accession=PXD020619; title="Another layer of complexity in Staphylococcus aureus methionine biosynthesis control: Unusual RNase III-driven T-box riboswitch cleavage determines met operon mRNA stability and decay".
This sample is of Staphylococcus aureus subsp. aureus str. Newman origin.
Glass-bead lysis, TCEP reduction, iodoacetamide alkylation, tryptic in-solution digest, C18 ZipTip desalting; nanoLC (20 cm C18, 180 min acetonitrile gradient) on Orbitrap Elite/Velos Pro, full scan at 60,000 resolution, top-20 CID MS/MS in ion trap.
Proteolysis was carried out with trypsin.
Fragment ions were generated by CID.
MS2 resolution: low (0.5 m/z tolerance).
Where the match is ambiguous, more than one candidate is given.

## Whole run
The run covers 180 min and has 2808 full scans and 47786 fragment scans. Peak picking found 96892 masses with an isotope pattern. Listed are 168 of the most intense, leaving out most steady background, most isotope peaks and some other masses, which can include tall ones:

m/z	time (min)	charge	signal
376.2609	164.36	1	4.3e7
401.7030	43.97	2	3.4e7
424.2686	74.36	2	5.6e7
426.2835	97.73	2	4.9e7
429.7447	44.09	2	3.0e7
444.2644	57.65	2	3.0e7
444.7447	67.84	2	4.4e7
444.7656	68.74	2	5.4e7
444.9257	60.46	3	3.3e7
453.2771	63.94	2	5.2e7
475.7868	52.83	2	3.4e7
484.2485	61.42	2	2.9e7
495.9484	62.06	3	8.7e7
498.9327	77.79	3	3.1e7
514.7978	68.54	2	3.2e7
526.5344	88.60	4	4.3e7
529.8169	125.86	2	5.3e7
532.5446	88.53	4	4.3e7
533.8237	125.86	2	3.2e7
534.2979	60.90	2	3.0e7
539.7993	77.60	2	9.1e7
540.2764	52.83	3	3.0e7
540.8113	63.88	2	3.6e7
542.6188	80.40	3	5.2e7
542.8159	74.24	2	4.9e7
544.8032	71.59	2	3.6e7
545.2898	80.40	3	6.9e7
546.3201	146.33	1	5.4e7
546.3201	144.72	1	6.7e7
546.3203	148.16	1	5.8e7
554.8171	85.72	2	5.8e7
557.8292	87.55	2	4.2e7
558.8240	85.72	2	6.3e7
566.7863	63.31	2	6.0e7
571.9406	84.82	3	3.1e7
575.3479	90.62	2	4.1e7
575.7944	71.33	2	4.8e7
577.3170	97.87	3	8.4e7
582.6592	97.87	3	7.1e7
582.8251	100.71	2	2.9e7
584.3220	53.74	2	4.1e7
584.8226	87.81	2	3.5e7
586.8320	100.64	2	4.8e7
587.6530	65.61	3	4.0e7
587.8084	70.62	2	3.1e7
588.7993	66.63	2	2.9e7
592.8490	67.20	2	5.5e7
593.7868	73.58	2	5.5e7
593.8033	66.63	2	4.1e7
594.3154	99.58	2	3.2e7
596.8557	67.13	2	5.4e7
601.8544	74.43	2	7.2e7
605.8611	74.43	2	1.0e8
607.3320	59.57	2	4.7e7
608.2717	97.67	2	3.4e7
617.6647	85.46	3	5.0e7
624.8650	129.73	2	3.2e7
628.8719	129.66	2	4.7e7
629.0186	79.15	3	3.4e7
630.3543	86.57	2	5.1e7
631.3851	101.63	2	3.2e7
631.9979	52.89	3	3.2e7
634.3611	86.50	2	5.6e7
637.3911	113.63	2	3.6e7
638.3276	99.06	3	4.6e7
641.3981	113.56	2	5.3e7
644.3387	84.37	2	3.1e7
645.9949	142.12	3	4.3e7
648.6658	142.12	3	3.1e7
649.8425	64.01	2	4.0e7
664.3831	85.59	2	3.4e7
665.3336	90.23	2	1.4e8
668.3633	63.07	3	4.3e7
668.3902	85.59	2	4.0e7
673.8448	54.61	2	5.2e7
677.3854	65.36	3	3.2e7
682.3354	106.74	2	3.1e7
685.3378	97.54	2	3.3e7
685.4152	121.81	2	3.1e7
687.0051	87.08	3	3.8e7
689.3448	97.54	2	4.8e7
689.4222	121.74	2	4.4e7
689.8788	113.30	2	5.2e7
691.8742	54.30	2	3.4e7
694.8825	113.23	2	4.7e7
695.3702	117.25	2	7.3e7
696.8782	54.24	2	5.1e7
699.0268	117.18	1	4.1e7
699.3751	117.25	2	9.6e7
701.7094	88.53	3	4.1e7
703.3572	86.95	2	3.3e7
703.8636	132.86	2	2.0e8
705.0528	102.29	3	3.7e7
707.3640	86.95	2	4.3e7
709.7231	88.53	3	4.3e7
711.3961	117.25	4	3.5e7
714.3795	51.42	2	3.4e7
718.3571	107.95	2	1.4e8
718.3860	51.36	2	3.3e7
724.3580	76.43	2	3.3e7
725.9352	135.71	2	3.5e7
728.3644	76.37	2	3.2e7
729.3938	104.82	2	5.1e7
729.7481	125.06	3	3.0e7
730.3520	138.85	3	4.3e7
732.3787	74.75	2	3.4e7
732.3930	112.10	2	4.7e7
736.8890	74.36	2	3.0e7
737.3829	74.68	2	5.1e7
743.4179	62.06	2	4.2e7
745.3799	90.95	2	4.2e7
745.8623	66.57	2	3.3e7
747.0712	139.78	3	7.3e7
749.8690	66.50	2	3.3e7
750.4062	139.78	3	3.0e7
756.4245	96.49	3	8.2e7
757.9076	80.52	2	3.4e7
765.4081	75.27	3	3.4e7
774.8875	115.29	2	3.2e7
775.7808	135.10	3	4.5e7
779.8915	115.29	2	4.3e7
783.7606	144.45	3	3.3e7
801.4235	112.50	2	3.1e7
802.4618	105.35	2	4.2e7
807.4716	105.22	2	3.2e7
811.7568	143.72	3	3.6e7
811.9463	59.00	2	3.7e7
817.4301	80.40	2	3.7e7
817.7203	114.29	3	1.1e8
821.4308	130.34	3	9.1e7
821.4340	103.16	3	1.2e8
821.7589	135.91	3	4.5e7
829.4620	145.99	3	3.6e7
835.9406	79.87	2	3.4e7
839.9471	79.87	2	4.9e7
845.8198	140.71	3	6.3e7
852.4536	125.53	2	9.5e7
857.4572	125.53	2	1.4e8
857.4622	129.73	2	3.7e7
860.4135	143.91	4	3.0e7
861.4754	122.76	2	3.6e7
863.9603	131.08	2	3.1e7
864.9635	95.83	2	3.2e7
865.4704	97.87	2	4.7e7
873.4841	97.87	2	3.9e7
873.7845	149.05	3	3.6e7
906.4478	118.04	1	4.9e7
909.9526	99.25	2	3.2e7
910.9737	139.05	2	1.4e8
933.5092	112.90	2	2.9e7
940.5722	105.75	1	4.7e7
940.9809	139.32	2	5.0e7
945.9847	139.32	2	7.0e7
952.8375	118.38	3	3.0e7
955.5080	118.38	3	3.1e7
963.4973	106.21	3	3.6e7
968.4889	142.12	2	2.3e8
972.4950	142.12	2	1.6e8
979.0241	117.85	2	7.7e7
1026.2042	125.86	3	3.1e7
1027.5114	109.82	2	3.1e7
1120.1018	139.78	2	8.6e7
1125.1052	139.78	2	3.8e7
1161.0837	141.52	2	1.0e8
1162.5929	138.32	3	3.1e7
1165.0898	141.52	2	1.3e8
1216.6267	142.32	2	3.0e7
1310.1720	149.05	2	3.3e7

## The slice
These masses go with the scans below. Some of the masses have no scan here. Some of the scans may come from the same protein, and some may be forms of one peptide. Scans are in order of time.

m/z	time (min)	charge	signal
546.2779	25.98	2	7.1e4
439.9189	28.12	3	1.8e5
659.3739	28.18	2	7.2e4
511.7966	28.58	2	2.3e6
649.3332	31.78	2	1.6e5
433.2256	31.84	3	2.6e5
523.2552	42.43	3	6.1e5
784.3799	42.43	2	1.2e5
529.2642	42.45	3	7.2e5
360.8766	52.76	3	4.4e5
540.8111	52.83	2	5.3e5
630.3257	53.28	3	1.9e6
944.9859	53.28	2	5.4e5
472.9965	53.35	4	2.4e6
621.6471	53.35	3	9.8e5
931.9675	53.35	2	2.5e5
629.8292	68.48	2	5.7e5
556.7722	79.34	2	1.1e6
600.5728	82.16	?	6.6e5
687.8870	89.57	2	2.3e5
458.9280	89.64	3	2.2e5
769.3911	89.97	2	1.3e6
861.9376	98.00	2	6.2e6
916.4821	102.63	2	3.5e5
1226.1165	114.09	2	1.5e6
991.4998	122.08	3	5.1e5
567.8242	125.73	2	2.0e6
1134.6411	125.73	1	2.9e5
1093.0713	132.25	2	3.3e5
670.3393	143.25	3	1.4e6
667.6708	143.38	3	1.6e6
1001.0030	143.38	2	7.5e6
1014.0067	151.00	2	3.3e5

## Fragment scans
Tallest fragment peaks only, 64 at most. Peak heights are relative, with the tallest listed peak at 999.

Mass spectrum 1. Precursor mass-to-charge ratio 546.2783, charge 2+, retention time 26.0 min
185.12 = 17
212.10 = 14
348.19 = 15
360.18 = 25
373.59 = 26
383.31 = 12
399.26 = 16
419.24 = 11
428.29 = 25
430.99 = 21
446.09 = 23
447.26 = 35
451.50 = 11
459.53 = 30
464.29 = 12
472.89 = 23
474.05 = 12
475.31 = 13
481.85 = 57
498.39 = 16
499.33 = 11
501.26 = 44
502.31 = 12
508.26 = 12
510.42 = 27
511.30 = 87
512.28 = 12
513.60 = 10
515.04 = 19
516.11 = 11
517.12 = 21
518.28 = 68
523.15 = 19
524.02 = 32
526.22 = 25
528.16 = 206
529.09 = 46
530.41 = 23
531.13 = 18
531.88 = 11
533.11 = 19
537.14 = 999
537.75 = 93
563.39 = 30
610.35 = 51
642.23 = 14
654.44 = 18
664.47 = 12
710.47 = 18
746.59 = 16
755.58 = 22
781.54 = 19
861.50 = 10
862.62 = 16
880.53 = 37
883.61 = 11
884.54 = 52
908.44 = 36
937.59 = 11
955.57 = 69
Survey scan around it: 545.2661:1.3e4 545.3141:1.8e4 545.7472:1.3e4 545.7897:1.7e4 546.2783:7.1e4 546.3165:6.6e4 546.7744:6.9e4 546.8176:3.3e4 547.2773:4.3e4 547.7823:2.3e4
Interpretation: ETDK(+8)VYYR(+10) [firm, 99%]
Peaks accounted for: y7^2 at 481.85 | y3 at 511.30 | y3+i at 512.28 | precursor-18^2 at 537.14 | b5-18 at 563.39 | y4 at 610.35

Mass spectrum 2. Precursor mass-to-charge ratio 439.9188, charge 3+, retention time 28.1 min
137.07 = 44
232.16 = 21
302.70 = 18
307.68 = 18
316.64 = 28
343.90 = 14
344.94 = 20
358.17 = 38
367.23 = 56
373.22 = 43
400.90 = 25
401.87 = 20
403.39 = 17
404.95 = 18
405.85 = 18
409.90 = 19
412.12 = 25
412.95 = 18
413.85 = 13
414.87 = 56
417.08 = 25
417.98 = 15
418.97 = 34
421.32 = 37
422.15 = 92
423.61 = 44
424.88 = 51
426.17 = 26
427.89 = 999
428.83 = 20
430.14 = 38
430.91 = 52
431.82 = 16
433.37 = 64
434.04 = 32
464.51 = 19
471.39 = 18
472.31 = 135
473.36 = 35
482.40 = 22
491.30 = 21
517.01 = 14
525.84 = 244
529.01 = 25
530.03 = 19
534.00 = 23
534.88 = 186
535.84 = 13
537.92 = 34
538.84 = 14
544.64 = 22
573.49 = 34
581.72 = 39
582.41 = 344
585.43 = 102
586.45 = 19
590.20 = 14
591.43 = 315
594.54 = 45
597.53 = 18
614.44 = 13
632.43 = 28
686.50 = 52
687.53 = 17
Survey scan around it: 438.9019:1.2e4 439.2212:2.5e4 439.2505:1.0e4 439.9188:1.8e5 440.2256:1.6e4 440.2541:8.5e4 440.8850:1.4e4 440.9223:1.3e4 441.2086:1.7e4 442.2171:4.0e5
Interpretation: K(+8)LSTGHTLVMGR(+10) [firm, 99%]
Peaks accounted for: b7^2 at 367.23 | y3 at 373.22 | b4-17 at 421.32 | y4 at 472.31 | y9^2 at 491.30 | y10-18^2 at 525.84 | y10^2 at 534.88 | y11-18^2 at 582.41 | y5 at 585.43 | y5+i at 586.45 | y11^2 at 591.43 | b6 at 632.43 | y6 at 686.50 | y6+i at 687.53

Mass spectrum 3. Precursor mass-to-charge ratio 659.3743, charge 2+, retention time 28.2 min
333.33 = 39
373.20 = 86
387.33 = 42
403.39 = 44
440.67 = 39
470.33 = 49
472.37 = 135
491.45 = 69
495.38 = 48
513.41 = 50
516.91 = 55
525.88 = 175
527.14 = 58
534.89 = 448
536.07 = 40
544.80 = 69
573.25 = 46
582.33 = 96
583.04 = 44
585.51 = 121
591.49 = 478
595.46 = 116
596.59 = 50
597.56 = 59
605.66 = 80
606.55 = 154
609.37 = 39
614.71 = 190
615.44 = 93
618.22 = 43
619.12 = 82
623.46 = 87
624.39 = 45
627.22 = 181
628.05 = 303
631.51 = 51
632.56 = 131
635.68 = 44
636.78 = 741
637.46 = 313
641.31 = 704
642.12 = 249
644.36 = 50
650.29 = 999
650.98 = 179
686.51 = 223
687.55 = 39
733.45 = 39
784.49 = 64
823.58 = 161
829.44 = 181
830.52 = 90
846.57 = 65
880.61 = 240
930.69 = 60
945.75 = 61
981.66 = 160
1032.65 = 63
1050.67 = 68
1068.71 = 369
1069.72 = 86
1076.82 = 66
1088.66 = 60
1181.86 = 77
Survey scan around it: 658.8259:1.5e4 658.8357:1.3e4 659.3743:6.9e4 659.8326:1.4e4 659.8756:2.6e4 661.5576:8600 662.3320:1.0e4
Same neutral mass as scan 2, at another charge and at about the same time. The peaks in common include that scan's b6, y3, y4, y5, y6, y9^2, y10^2 and y11^2.
Interpretation: K(+8)LSTGHTLVMGR(+10) [firm, 99%]
Peaks accounted for: y3 at 373.20 | y4 at 472.37 | y9^2 at 491.45 | b5 at 495.38 | y10-18^2 at 525.88 | y10^2 at 534.89 | y5 at 585.51 | y11^2 at 591.49 | b6-17 at 615.44 | b6 at 632.56 | precursor-18^2 at 650.29 | y6 at 686.51 | y6+i at 687.55 | b7 at 733.45 | y7 at 823.58 | b8 at 846.57 | y8 at 880.61 | b9 at 945.75 | y9 at 981.66 | y10-18 at 1050.67 | y10 at 1068.71 | y10+i at 1069.72 | b10 at 1076.82 | y11 at 1181.86

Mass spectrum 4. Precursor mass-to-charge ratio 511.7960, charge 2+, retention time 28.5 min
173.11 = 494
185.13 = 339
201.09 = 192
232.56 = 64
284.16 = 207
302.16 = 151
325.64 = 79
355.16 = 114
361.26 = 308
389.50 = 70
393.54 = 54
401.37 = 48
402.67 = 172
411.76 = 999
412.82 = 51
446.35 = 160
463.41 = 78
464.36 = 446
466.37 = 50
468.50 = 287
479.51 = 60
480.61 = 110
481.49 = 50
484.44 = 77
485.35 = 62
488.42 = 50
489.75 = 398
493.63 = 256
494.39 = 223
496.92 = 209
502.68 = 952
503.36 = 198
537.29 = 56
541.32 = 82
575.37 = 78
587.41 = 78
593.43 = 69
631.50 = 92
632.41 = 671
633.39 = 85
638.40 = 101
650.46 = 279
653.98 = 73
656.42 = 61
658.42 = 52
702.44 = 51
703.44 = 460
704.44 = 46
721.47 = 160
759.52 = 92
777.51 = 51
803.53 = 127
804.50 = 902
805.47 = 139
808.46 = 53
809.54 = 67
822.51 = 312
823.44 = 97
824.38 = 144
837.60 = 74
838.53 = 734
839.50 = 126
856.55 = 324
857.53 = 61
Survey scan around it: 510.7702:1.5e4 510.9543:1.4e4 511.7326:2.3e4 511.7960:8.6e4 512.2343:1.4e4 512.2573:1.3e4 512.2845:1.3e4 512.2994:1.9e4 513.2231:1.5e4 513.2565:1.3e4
Interpretation: SITAGELR(+10)R(+10) [firm, 99%]
Peaks accounted for: a2 at 173.11 | y1 at 185.13 | b2 at 201.09 | b3-18 at 284.16 | b3 at 302.16 | b4-18 at 355.16 | y6^2 at 361.26 | y7^2 at 411.76 | y3-18 at 446.35 | y3 at 464.36 | y8^2 at 468.50 | precursor-18^2 at 502.68 | b6-18 at 541.32 | y4-18 at 575.37 | y4 at 593.43 | y5 at 650.46 | y6 at 721.47 | y7 at 822.51 | y7+i at 823.44 | b8 at 838.53 | b8+i at 839.50

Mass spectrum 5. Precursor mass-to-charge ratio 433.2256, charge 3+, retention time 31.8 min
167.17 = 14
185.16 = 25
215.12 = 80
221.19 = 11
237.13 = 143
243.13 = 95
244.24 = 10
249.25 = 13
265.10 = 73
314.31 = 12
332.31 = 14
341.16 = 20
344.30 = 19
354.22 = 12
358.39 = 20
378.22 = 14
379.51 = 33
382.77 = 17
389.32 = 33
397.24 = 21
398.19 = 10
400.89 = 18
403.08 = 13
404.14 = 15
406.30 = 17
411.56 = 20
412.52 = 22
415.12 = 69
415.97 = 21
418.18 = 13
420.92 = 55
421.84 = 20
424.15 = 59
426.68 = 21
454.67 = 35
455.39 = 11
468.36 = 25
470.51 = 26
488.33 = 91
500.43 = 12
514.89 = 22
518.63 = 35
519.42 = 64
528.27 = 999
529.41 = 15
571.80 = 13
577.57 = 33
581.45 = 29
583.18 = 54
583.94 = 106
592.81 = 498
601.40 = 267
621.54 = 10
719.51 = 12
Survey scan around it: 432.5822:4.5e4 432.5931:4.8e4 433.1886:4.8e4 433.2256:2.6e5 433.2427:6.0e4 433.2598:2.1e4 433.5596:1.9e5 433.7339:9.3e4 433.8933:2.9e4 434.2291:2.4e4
Interpretation: IEFTGNK(+8)ETDK(+8) [firm, 99%]
Peaks accounted for: a2 at 215.12 | b2 at 243.13 | y8^2 at 454.67 | b9^2 at 514.89 | y9^2 at 528.27 | y10-18^2 at 583.94 | y10^2 at 592.81

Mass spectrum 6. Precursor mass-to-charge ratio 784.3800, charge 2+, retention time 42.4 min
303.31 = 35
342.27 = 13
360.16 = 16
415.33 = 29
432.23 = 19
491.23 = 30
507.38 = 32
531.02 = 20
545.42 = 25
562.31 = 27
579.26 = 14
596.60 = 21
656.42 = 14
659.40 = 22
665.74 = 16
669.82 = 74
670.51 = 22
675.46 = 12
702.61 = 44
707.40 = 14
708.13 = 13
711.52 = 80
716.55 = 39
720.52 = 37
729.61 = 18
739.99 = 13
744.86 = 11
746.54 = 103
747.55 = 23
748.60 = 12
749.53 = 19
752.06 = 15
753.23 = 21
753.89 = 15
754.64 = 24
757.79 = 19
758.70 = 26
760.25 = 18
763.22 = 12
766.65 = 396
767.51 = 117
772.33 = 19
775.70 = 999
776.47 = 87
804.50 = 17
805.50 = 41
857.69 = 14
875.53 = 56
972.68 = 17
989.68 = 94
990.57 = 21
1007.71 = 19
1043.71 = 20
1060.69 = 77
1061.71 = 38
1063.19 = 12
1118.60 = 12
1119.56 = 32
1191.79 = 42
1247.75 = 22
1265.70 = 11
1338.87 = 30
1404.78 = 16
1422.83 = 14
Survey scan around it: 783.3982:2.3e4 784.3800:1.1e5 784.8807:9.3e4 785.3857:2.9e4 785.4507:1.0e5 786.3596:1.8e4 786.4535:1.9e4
Interpretation: QTFMANESNIERK [firm, 99%]
Peaks accounted for: y2 at 303.31 | y3-17 at 415.33 | b4-17 at 491.23 | y9^2 at 531.02 | y4 at 545.42 | b5-17 at 562.31 | y10^2 at 596.60 | y5 at 659.40 | b12^2 or y12-18^2 at 711.52 | y12^2 at 720.52 | y6 at 746.54 | y6+i at 747.55 | precursor-18^2 at 775.70 | b7-17 at 805.50 | y7 at 875.53 | y8 at 989.68 | y8+i at 990.57 | y9-17 at 1043.71 | y9 at 1060.69 | y9+i at 1061.71 | b10-17 at 1119.56 | y10 at 1191.79 | b11-18 at 1247.75 | b11 at 1265.70 | y11 at 1338.87

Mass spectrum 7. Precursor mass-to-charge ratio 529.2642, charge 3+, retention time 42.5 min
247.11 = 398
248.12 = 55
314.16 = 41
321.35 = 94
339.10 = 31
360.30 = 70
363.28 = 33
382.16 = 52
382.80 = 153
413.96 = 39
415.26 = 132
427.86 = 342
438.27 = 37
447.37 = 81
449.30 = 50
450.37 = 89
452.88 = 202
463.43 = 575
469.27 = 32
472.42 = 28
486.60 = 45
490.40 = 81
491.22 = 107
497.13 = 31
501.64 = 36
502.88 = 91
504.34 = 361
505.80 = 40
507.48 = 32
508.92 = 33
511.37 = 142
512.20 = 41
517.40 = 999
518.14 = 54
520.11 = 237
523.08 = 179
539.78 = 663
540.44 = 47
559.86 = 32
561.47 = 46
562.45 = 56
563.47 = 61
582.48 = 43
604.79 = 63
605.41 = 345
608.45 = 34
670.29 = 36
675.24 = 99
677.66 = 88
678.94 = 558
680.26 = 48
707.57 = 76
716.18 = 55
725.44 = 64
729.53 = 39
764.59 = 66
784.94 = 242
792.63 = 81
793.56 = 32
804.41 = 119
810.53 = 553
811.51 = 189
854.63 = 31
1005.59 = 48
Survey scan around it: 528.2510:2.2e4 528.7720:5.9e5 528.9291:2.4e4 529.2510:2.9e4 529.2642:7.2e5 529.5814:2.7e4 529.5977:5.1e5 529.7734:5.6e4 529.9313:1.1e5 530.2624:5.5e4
Against scan 6, this peptide measures about 18.03 Da heavier. Shifted by that mass, divided by the ion's charge: scan 6's y2 to 321.35, y4 to 563.47, y5 to 677.66, y6 to 764.59, y9^2 to 539.78.
Interpretation: QTFMANESNIER(+10)K(+8) [firm, 99%]
Peaks accounted for: y2 at 321.35 | y6^2 at 382.80 | y7^2 at 447.37 | y3 at 450.37 | b4-18 at 490.40 | b4-17 at 491.22 | y8^2 at 504.34 | y9^2 at 539.78 | y4 at 563.47 | y10^2 at 605.41 | y5 at 677.66 | y11^2 at 678.94 | y12^2 at 729.53 | y6 at 764.59 | b7-18 at 804.41

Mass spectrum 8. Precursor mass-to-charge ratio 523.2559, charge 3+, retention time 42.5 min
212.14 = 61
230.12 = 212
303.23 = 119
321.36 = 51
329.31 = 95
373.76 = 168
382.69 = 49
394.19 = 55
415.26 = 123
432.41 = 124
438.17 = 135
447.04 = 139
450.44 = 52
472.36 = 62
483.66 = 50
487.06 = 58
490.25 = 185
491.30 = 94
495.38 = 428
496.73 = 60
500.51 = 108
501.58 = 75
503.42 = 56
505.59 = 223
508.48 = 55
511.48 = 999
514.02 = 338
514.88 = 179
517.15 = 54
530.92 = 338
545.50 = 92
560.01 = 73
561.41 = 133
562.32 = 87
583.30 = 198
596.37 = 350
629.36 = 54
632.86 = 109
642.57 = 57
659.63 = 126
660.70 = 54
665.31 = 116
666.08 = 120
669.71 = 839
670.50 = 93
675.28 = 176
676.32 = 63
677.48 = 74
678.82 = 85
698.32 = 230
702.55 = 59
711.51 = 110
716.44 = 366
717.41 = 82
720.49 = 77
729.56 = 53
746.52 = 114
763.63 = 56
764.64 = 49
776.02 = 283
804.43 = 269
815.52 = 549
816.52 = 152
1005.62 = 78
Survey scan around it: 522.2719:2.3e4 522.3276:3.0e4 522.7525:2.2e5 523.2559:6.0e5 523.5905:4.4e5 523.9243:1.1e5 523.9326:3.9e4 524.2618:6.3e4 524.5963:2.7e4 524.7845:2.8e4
The same neutral mass as scan 6, in a different charge state and at about the same time. The peaks in common include scan 6's y2, y4, y5, y6, y9^2, y10^2 and y12^2.
Interpretation: QTFMANESNIERK [firm, 99%]
Peaks accounted for: b2-18 at 212.14 | b2 at 230.12 | y2 at 303.23 | y6^2 at 373.76 | y3-17 at 415.26 | y3 at 432.41 | y7^2 at 438.17 | b4-18 at 490.25 | y8^2 at 495.38 | b9-18^2 at 503.42 | b4 at 508.48 | y9^2 at 530.92 | y4 at 545.50 | b10-18^2 at 560.01 | b5-18 at 561.41 | y10^2 at 596.37 | y5 at 659.63 | y5+i at 660.70 | y11^2 at 669.71 | b12-18^2 at 702.55 | b12^2 or y12-18^2 at 711.51 | y12^2 at 720.49 | y6 at 746.52 | b7-18 at 804.43

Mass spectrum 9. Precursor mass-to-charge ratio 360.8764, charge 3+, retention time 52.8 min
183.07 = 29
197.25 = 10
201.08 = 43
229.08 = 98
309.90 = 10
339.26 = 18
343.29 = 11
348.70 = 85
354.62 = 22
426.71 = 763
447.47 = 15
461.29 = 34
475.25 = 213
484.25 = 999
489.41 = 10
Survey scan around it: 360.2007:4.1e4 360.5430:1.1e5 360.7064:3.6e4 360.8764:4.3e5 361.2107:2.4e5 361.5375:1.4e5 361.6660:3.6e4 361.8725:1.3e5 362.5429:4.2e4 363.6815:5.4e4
Interpretation: IDGVVK(+8)FER(+10) [good, 95%]
Peaks accounted for: a2 at 201.08 | b2 at 229.08 | y5^2 at 348.70 | y7^2 at 426.71 | y3 at 461.29 | y8-18^2 at 475.25 | b5 or y8^2 at 484.25

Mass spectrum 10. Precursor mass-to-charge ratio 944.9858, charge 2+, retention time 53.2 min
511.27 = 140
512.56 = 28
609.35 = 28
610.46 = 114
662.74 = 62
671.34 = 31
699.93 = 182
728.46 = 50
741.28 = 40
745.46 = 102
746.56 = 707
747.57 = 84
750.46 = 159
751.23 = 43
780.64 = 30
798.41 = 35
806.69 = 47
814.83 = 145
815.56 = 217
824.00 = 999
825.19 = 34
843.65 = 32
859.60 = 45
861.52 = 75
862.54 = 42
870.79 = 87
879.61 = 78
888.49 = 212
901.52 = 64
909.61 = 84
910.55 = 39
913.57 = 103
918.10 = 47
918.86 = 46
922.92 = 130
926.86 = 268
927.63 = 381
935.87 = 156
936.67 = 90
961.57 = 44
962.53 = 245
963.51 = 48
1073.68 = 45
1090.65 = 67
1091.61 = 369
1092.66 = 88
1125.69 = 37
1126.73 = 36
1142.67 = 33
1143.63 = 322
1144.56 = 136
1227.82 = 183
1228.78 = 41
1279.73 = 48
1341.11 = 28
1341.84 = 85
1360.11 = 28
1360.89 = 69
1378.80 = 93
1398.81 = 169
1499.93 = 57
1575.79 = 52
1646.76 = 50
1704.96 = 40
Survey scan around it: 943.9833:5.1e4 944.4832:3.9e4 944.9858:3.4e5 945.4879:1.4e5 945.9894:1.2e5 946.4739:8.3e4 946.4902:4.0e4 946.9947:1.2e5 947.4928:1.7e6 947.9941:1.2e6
Against scan 5, the neutral mass is about 591.30 Da heavier. Moved by the same mass, divided by the ion's charge: that scan's y8^2 to 750.46 (y12^2 here), y9^2 to 824.00 (y13^2 here), y10^2 to 888.49 (y14^2 here).
Interpretation: IEFTGNK(+8)ETDK(+8)VYYR(+10) [firm, 99%]
Peaks accounted for: y3 at 511.27 | y4 at 610.46 | y10^2 at 671.34 | y11^2 at 699.93 | y5-18 at 728.46 | y5 at 746.56 | y5+i at 747.57 | y12^2 at 750.46 | b7-18 at 780.64 | b7 at 798.41 | y13^2 at 824.00 | y6 at 861.52 | y6+i at 862.54 | y14^2 at 888.49 | b8-18 at 909.61 | b8 at 927.63 | precursor-18^2 at 935.87 | y7 at 962.53 | y7+i at 963.51 | y8-18 at 1073.68 | y8 at 1091.61 | y8+i at 1092.66 | b10-18 at 1125.69 | b10 at 1143.63 | b10+i at 1144.56 | y9 at 1227.82 | y9+i at 1228.78 | b11 at 1279.73 | y10 at 1341.84 | b12-18 at 1360.89 | b12 at 1378.80 | y11 at 1398.81 | y12 at 1499.93 | b14 at 1704.96

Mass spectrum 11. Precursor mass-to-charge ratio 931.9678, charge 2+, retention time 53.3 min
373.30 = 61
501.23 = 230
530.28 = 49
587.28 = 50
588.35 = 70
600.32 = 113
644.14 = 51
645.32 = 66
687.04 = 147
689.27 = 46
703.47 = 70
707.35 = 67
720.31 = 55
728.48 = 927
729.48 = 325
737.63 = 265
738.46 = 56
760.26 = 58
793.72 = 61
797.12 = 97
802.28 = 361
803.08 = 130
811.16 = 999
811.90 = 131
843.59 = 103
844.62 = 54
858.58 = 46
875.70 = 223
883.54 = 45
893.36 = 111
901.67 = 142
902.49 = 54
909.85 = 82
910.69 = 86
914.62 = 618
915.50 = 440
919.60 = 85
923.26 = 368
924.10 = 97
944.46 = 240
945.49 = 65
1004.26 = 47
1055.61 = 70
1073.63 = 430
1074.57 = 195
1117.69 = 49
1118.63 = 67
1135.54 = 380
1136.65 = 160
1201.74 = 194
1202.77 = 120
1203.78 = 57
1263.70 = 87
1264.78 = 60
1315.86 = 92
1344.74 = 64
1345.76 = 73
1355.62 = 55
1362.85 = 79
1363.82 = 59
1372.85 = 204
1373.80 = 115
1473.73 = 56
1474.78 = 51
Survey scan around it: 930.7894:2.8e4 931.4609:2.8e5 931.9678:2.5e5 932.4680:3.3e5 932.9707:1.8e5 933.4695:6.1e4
Against scan 10, this peptide measures about 26.04 Da lighter. Moved by the same mass, divided by the ion's charge: that scan's y9 to 1201.74, y10 to 1315.86, y11 to 1372.85, y11^2 to 687.04, y12 to 1473.73.
Interpretation: IEFTGNKETDKVYYR [firm, 99%]
Peaks accounted for: y3 at 501.23 | b5-18 at 530.28 | y4 at 600.32 | b6-18 at 644.14 | b6-17 at 645.32 | y11^2 at 687.04 | y5 at 728.48 | y5+i at 729.48 | y12^2 at 737.63 | y13^2 at 811.16 | y6 at 843.59 | y6+i at 844.62 | y14^2 at 875.70 | b8-18 at 901.67 | b8 at 919.60 | precursor-18^2 at 923.26 | y7 at 944.46 | y7+i at 945.49 | y8-18 at 1055.61 | y8 at 1073.63 | y8+i at 1074.57 | b10-18 at 1117.69 | b10-17 at 1118.63 | b10 at 1135.54 | b10+i at 1136.65 | y9 at 1201.74 | y9+i at 1202.77 | b11 at 1263.70 | b11+i at 1264.78 | y10 at 1315.86 | b12-18 at 1344.74 | b12-17 at 1345.76 | y11-17 at 1355.62 | b12 at 1362.85 | b12+i at 1363.82 | y11 at 1372.85 | y11+i at 1373.80 | y12 at 1473.73 | y12+i at 1474.78

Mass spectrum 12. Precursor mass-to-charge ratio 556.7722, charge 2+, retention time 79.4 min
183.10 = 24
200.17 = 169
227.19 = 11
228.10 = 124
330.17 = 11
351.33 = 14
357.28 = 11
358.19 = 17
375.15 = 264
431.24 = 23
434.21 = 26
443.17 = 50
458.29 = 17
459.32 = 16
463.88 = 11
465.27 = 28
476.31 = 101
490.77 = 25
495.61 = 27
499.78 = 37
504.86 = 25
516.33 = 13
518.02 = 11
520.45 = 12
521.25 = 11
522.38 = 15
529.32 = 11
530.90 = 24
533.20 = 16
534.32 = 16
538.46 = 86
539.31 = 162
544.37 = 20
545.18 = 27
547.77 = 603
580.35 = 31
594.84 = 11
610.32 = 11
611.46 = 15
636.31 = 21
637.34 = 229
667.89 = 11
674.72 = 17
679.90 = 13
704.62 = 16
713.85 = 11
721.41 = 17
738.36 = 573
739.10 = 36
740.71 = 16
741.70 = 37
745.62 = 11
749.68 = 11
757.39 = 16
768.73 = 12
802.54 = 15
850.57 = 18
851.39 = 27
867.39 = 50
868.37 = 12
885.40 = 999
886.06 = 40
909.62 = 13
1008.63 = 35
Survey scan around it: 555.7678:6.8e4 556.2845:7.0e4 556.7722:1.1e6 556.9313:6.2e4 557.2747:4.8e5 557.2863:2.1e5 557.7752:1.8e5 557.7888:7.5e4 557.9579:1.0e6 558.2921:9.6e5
Interpretation: NLFTGDNFGK [firm, 99%]
Peaks accounted for: a2 at 200.17 | b2 at 228.10 | b3 at 375.15 | y8-18^2 at 434.21 | y8^2 at 443.17 | y4 at 465.27 | b4 at 476.31 | y9-18^2 at 490.77 | y9^2 at 499.78 | precursor-18^2 at 547.77 | y5 at 580.35 | y6 at 637.34 | y7 at 738.36 | y8-18 at 867.39 | y8 at 885.40

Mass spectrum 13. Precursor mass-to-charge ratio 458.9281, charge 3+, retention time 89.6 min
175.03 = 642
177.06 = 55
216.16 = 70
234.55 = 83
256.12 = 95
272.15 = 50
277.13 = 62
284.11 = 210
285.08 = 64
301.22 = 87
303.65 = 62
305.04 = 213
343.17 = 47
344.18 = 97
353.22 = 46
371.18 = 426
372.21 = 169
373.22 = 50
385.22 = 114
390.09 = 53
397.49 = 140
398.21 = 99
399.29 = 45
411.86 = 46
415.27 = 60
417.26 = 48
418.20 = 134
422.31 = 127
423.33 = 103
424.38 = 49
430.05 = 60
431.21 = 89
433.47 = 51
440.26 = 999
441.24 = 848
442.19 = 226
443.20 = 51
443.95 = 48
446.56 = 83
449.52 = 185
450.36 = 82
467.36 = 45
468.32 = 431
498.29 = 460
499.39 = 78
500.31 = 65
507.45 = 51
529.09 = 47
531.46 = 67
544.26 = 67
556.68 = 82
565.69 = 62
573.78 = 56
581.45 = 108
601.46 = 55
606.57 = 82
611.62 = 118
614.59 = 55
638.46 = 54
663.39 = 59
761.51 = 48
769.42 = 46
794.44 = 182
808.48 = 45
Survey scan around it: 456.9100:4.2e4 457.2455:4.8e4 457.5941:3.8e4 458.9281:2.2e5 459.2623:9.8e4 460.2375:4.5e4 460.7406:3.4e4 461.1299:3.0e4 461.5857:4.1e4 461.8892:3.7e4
Interpretation: K(+8)GDVVVGMLPWR(+10) [firm, 98%]
Peaks accounted for: y2-18 at 353.22 | y2 at 371.18 | y6^2 at 385.22 | b8^2 at 398.21 | y3 at 468.32 | b5 at 507.45 | y4 at 581.45 | b6 at 606.57 | b7 at 663.39 | y6 at 769.42 | b8 at 794.44

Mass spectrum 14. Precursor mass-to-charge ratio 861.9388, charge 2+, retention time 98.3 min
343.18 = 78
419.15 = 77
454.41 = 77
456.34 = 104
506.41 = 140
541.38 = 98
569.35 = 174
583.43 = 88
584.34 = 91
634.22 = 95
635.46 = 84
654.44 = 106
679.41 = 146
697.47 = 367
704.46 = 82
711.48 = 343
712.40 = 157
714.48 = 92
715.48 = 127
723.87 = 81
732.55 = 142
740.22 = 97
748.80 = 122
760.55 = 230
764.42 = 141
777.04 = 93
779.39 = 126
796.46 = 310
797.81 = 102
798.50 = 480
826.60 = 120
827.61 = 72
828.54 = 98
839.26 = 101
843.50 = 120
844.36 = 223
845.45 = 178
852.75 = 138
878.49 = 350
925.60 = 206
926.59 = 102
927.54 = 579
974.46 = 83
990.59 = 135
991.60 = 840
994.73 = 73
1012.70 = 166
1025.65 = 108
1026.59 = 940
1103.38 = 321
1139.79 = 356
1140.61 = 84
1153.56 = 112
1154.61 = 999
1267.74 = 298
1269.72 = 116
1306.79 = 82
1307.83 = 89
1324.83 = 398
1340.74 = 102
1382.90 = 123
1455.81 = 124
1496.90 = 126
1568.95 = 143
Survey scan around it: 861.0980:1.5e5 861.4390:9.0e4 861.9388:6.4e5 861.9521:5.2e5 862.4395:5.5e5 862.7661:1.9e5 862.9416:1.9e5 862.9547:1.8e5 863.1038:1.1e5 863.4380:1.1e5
Interpretation: LLNDLYLNEESYTK(+8) [firm, 99%]
Peaks accounted for: y3 at 419.15 | b4 at 456.34 | y4 at 506.41 | a5 at 541.38 | b5 at 569.35 | a6 at 704.46 | b6-18 at 714.48 | b6-17 at 715.48 | b6 at 732.55 | y6 at 764.42 | y13-18^2 at 796.46 | b7-17 at 828.54 | y7 at 878.49 | y8 at 991.60 | y9 at 1154.61 | y10 at 1267.74 | y12 at 1496.90 | b13 at 1568.95

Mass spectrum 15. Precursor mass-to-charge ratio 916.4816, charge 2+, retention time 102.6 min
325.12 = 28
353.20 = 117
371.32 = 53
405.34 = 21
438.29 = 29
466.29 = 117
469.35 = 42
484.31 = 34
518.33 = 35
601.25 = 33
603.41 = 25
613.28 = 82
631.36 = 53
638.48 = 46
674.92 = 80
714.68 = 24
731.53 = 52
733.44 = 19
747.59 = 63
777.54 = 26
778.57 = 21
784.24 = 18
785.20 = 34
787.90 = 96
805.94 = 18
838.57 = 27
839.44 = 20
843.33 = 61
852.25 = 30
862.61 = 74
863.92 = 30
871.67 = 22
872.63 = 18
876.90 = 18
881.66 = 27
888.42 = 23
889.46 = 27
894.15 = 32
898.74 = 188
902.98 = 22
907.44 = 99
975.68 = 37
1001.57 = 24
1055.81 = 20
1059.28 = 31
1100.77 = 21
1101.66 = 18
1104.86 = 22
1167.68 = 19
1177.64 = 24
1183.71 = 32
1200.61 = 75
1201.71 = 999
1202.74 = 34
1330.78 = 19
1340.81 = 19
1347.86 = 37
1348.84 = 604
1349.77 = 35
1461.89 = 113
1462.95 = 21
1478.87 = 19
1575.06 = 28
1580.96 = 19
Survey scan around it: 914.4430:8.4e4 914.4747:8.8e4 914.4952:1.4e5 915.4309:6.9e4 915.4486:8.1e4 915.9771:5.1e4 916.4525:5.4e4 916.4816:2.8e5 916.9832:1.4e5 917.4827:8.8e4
Interpretation: no peptide assigned

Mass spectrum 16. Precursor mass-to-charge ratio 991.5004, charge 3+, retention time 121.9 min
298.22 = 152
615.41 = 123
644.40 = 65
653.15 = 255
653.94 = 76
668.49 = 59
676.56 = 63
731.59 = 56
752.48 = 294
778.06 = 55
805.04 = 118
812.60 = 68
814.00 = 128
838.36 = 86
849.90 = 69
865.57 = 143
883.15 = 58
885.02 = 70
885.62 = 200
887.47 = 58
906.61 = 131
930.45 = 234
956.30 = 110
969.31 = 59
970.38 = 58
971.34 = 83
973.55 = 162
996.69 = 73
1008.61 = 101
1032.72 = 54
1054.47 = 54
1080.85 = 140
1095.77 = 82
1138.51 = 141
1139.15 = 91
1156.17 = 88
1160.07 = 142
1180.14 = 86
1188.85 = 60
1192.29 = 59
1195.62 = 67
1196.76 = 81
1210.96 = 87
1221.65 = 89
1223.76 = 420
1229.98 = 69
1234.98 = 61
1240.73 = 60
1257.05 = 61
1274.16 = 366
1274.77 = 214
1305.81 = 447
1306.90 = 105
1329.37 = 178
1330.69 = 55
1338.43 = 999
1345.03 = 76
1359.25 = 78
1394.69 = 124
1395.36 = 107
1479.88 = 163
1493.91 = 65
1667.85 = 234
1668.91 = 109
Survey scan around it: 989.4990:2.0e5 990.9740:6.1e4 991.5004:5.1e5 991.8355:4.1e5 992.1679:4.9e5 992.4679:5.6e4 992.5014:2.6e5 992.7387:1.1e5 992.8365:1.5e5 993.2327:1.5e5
Interpretation: ALAGLTGLDTHQADDGMPLVMLHTTDLR(+10) [firm, 99%]
Peaks accounted for: y2 at 298.22 | y5 at 615.41 | b15-18^2 at 731.59 | y6 at 752.48 | y14^2 at 805.04 | b9 at 812.60 | y23^3 at 849.90 | y7 at 865.57 | b18^2 at 883.15 | a10 at 885.62 | y25^3 at 906.61 | y8 at 996.69 | b11-18 at 1032.72 | b21^2 at 1054.47 | y9 at 1095.77 | y20^2 at 1138.51 | y22^2 at 1223.76 | y23^2 at 1274.16 | y11 at 1305.81 | y11+i at 1306.90 | b26-18^2 at 1329.37 | y24^2 at 1330.69 | b26^2 at 1338.43 | y25^2 at 1359.25 | y26^2 or b27^2 at 1394.69 | b15 at 1479.88 | y13 at 1493.91 | b17 at 1667.85 | b17+i at 1668.91

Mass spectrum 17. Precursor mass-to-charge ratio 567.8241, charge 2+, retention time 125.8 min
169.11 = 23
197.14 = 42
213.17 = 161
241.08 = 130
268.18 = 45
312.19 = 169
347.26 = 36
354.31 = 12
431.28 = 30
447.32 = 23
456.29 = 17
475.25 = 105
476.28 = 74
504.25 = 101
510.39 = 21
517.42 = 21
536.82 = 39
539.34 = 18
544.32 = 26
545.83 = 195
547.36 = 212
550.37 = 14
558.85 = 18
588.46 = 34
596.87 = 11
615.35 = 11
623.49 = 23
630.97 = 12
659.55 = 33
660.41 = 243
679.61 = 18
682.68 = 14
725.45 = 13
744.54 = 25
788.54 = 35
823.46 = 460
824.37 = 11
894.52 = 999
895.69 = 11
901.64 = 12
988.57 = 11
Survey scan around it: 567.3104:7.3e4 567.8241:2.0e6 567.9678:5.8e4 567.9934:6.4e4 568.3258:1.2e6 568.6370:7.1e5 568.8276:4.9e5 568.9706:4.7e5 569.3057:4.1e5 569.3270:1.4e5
Interpretation: LTPFSLEISK [firm, 98%]
Peaks accounted for: b2-18 at 197.14 | b3 at 312.19 | y3 at 347.26 | a4 at 431.28 | y4 at 476.28 | b7 at 788.54 | y7 at 823.46 | y7+i at 824.37 | b9 at 988.57

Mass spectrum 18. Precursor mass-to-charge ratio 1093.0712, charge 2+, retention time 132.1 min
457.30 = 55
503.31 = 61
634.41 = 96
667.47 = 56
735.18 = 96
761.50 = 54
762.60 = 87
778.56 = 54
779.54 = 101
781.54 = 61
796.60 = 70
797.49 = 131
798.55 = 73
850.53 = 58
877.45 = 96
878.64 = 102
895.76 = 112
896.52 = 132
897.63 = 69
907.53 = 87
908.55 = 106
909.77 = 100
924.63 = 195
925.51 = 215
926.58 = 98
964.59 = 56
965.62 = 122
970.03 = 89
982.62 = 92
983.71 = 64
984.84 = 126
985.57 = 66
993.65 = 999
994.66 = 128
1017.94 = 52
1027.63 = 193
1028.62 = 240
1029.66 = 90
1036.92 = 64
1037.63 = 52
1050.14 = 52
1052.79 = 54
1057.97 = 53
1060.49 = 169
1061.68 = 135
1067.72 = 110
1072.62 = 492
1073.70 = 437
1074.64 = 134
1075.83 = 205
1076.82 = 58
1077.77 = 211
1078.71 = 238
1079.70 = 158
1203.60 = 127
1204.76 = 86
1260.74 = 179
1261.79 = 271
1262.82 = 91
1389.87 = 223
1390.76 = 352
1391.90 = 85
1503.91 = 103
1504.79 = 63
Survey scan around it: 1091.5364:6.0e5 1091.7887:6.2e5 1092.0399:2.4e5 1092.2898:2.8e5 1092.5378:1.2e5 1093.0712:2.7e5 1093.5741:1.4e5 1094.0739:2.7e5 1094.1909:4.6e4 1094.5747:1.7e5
Interpretation: ISPINGTIEGLPPVYMFGGGR(+10) [good, 90%]
Peaks accounted for: y5 at 503.31 | y6 at 634.41 | b8-18 at 778.56 | b8-17 or y7-18 at 779.54 | b8 at 796.60 | y7 at 797.49 | y7+i at 798.55 | y8-18 at 878.64 | y8 at 896.52 | b9-18 at 907.53 | b9-17 at 908.55 | b9 at 925.51 | b9+i at 926.58 | b10-18 at 964.59 | b10-17 at 965.62 | b10 at 982.62 | b10+i at 983.71 | y9 at 993.65 | y9+i at 994.66 | y20^2 at 1036.92 | a11 at 1067.72 | b11-18 at 1077.77 | b11-17 at 1078.71 | b11-17+i at 1079.70 | y11 at 1203.60 | y11+i at 1204.76 | y12 at 1260.74 | y13 at 1389.87

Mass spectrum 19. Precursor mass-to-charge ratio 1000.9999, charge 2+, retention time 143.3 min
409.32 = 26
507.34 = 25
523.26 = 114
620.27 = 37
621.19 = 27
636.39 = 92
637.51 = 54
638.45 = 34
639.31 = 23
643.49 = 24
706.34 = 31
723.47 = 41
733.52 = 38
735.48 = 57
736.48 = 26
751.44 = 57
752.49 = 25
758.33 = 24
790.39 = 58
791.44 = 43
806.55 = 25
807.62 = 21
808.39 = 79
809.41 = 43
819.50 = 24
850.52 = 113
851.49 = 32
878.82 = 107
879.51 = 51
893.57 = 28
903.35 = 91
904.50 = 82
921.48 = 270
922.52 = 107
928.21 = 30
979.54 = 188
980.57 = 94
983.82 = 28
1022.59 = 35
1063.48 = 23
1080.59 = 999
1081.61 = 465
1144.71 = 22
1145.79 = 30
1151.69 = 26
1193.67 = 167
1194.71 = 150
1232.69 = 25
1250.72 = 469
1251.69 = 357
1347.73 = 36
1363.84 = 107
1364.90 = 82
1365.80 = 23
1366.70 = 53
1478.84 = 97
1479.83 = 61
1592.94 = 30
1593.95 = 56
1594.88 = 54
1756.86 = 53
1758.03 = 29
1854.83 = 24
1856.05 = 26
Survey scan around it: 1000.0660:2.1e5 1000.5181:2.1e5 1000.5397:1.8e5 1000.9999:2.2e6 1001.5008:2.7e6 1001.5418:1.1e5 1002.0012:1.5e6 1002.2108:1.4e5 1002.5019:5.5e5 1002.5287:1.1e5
Interpretation: MLYDDLGITEDVLNYVK [firm, 99%]
Peaks accounted for: y3 at 409.32 | b4 or y4 at 523.26 | b5-18 at 620.27 | y5 at 636.39 | a6 at 723.47 | y6 at 735.48 | y6+i at 736.48 | b6 at 751.44 | b6+i at 752.49 | b7-18 at 790.39 | b7 at 808.39 | b7+i at 809.41 | y7 at 850.52 | y7+i at 851.49 | y15^2 at 878.82 | a8 at 893.57 | b8-18 at 903.35 | b8 at 921.48 | b8+i at 922.52 | y8 at 979.54 | y8+i at 980.57 | b9 at 1022.59 | y9-17 at 1063.48 | y9 at 1080.59 | y9+i at 1081.61 | b10 at 1151.69 | y10 at 1193.67 | y10+i at 1194.71 | y11-18 at 1232.69 | y11 at 1250.72 | y11+i at 1251.69 | b12-18 at 1347.73 | y12 at 1363.84 | y12+i at 1364.90 | y13 at 1478.84 | y13+i at 1479.83 | b14 at 1592.94 | y14 at 1593.95 | y14+i at 1594.88 | y15 at 1756.86 | y15+i at 1758.03 | b16 at 1854.83

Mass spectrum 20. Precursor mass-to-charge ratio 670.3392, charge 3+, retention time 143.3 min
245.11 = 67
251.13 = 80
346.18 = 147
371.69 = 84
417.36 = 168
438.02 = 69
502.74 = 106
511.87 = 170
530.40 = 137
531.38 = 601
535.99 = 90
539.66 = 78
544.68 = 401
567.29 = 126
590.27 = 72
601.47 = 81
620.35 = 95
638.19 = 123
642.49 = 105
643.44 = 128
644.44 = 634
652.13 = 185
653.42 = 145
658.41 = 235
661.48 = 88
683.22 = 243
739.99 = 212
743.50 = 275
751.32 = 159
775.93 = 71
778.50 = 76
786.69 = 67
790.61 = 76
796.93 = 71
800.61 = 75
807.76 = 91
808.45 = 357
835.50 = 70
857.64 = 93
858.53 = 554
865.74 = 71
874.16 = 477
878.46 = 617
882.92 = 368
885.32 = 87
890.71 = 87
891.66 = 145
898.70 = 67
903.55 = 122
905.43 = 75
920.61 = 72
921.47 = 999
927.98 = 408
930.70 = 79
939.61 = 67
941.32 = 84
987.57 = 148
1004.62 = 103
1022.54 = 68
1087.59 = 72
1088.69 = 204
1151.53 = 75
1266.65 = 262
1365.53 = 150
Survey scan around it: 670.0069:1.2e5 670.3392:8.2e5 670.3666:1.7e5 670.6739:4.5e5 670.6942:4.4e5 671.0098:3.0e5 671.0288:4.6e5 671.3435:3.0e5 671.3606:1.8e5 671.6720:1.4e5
Relative to scan 19, this peptide measures about 8.01 Da heavier. Recurring here: that scan's b6, b7, b8, b9 and b10. Moved by the same mass: scan 19's y3 to 417.36, y5 to 644.44, y6 to 743.50, y7 to 858.53, y8 to 987.57.
Interpretation: MLYDDLGITEDVLNYVK(+8) [firm, 99%]
Peaks accounted for: b2 at 245.11 | y3 at 417.36 | b9-18^2 at 502.74 | b9^2 at 511.87 | y4 at 531.38 | y9-18^2 at 535.99 | y9^2 at 544.68 | b10-18^2 at 567.29 | y10^2 at 601.47 | b5-18 at 620.35 | b5 at 638.19 | y5 at 644.44 | b12^2 at 683.22 | b13^2 at 739.99 | y6 at 743.50 | b6 at 751.32 | b14^2 at 796.93 | b7 at 808.45 | y7 at 858.53 | y15-18^2 at 874.16 | b15^2 at 878.46 | y15^2 at 882.92 | b8 at 921.47 | b16^2 at 927.98 | y16-18^2 at 930.70 | y16^2 at 939.61 | y8 at 987.57 | b9 at 1022.54 | y9 at 1088.69 | b10 at 1151.53 | b11 at 1266.65 | b12 at 1365.53

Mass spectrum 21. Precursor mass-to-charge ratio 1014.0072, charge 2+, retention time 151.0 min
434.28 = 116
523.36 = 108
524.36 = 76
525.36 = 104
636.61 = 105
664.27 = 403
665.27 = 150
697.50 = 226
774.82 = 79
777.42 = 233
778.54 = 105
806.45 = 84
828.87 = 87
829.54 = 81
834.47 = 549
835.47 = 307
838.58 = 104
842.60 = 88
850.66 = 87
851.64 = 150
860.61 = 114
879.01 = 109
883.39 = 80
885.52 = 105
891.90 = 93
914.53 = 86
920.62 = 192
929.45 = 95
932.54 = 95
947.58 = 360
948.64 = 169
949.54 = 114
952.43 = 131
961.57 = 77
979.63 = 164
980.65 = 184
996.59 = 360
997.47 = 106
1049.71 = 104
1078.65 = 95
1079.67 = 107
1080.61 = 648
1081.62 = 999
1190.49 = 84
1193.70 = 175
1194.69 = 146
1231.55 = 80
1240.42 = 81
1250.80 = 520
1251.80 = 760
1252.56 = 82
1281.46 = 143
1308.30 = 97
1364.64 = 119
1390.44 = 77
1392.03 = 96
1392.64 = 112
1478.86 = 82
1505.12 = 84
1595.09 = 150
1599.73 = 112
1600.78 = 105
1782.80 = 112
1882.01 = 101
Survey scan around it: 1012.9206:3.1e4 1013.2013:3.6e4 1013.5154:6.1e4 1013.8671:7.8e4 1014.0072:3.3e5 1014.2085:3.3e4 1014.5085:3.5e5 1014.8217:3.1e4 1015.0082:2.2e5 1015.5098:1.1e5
Interpretation: unknown

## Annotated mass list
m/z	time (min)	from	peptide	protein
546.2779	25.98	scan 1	ETDK(+8)VYYR(+10)	rplM
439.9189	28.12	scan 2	K(+8)LSTGHTLVMGR(+10)	folA
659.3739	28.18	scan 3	K(+8)LSTGHTLVMGR(+10)	folA
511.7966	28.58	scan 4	SITAGELR(+10)R(+10)	rplM
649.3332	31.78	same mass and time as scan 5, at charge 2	IEFTGNK(+8)ETDK(+8)	rplM
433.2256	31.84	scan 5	IEFTGNK(+8)ETDK(+8)	rplM
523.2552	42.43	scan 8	QTFMANESNIERK	rplM
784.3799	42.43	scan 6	QTFMANESNIERK	rplM
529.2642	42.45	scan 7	QTFMANESNIER(+10)K(+8)	rplM
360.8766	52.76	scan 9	IDGVVK(+8)FER(+10)	rpmA
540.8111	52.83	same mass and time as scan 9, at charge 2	IDGVVK(+8)FER(+10)	rpmA
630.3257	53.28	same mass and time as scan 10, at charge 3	IEFTGNK(+8)ETDK(+8)VYYR(+10)	rplM
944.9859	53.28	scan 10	IEFTGNK(+8)ETDK(+8)VYYR(+10)	rplM
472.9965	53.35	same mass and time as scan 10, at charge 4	IEFTGNK(+8)ETDK(+8)VYYR(+10)	rplM
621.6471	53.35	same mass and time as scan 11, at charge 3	IEFTGNKETDKVYYR	rplM
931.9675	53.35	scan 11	IEFTGNKETDKVYYR	rplM
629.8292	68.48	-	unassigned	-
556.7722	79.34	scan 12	NLFTGDNFGK	Uncharacterized protein (A0A0H3KI57)
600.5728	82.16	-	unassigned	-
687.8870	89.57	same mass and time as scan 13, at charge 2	K(+8)GDVVVGMLPWR(+10)	Uncharacterized protein (A0A0H3KI57)
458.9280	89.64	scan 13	K(+8)GDVVVGMLPWR(+10)	Uncharacterized protein (A0A0H3KI57)
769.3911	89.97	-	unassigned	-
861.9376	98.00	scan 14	LLNDLYLNEESYTK(+8)	nrdF
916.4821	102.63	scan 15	unassigned	-
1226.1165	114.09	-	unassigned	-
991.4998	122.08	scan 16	ALAGLTGLDTHQADDGMPLVMLHTTDLR(+10)	nrdF
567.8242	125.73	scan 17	LTPFSLEISK	Uncharacterized protein (Q6I7E4)
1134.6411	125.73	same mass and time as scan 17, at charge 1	LTPFSLEISK	Uncharacterized protein (Q6I7E4)
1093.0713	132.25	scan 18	ISPINGTIEGLPPVYMFGGGR(+10)	Esterase-like protein (A0A0H3KA53)
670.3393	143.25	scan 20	MLYDDLGITEDVLNYVK(+8)	nrdF
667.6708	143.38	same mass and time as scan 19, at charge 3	MLYDDLGITEDVLNYVK	nrdF
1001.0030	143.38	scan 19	MLYDDLGITEDVLNYVK	nrdF
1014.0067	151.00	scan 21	unassigned	-

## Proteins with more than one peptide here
- Scans 1, 4, 5, 6, 7, 8, 10 and 11: 5 peptides of Large ribosomal subunit protein uL13 (rplM, A6QJ60). These scans cover residues 3-15, 63-77 and 87-95 of its 145 residues.
- Scans 12 and 13: 2 peptides of Uncharacterized protein (NWMN_2091, A0A0H3KI57). These scans cover residues 87-98 and 317-326 of its 333 residues.
- Scans 14, 16, 19 and 20: 3 peptides of ribonucleoside-diphosphate reductase (nrdF, A0A0H3K6R4). These scans cover residues 53-80 and 228-258 of its 323 residues.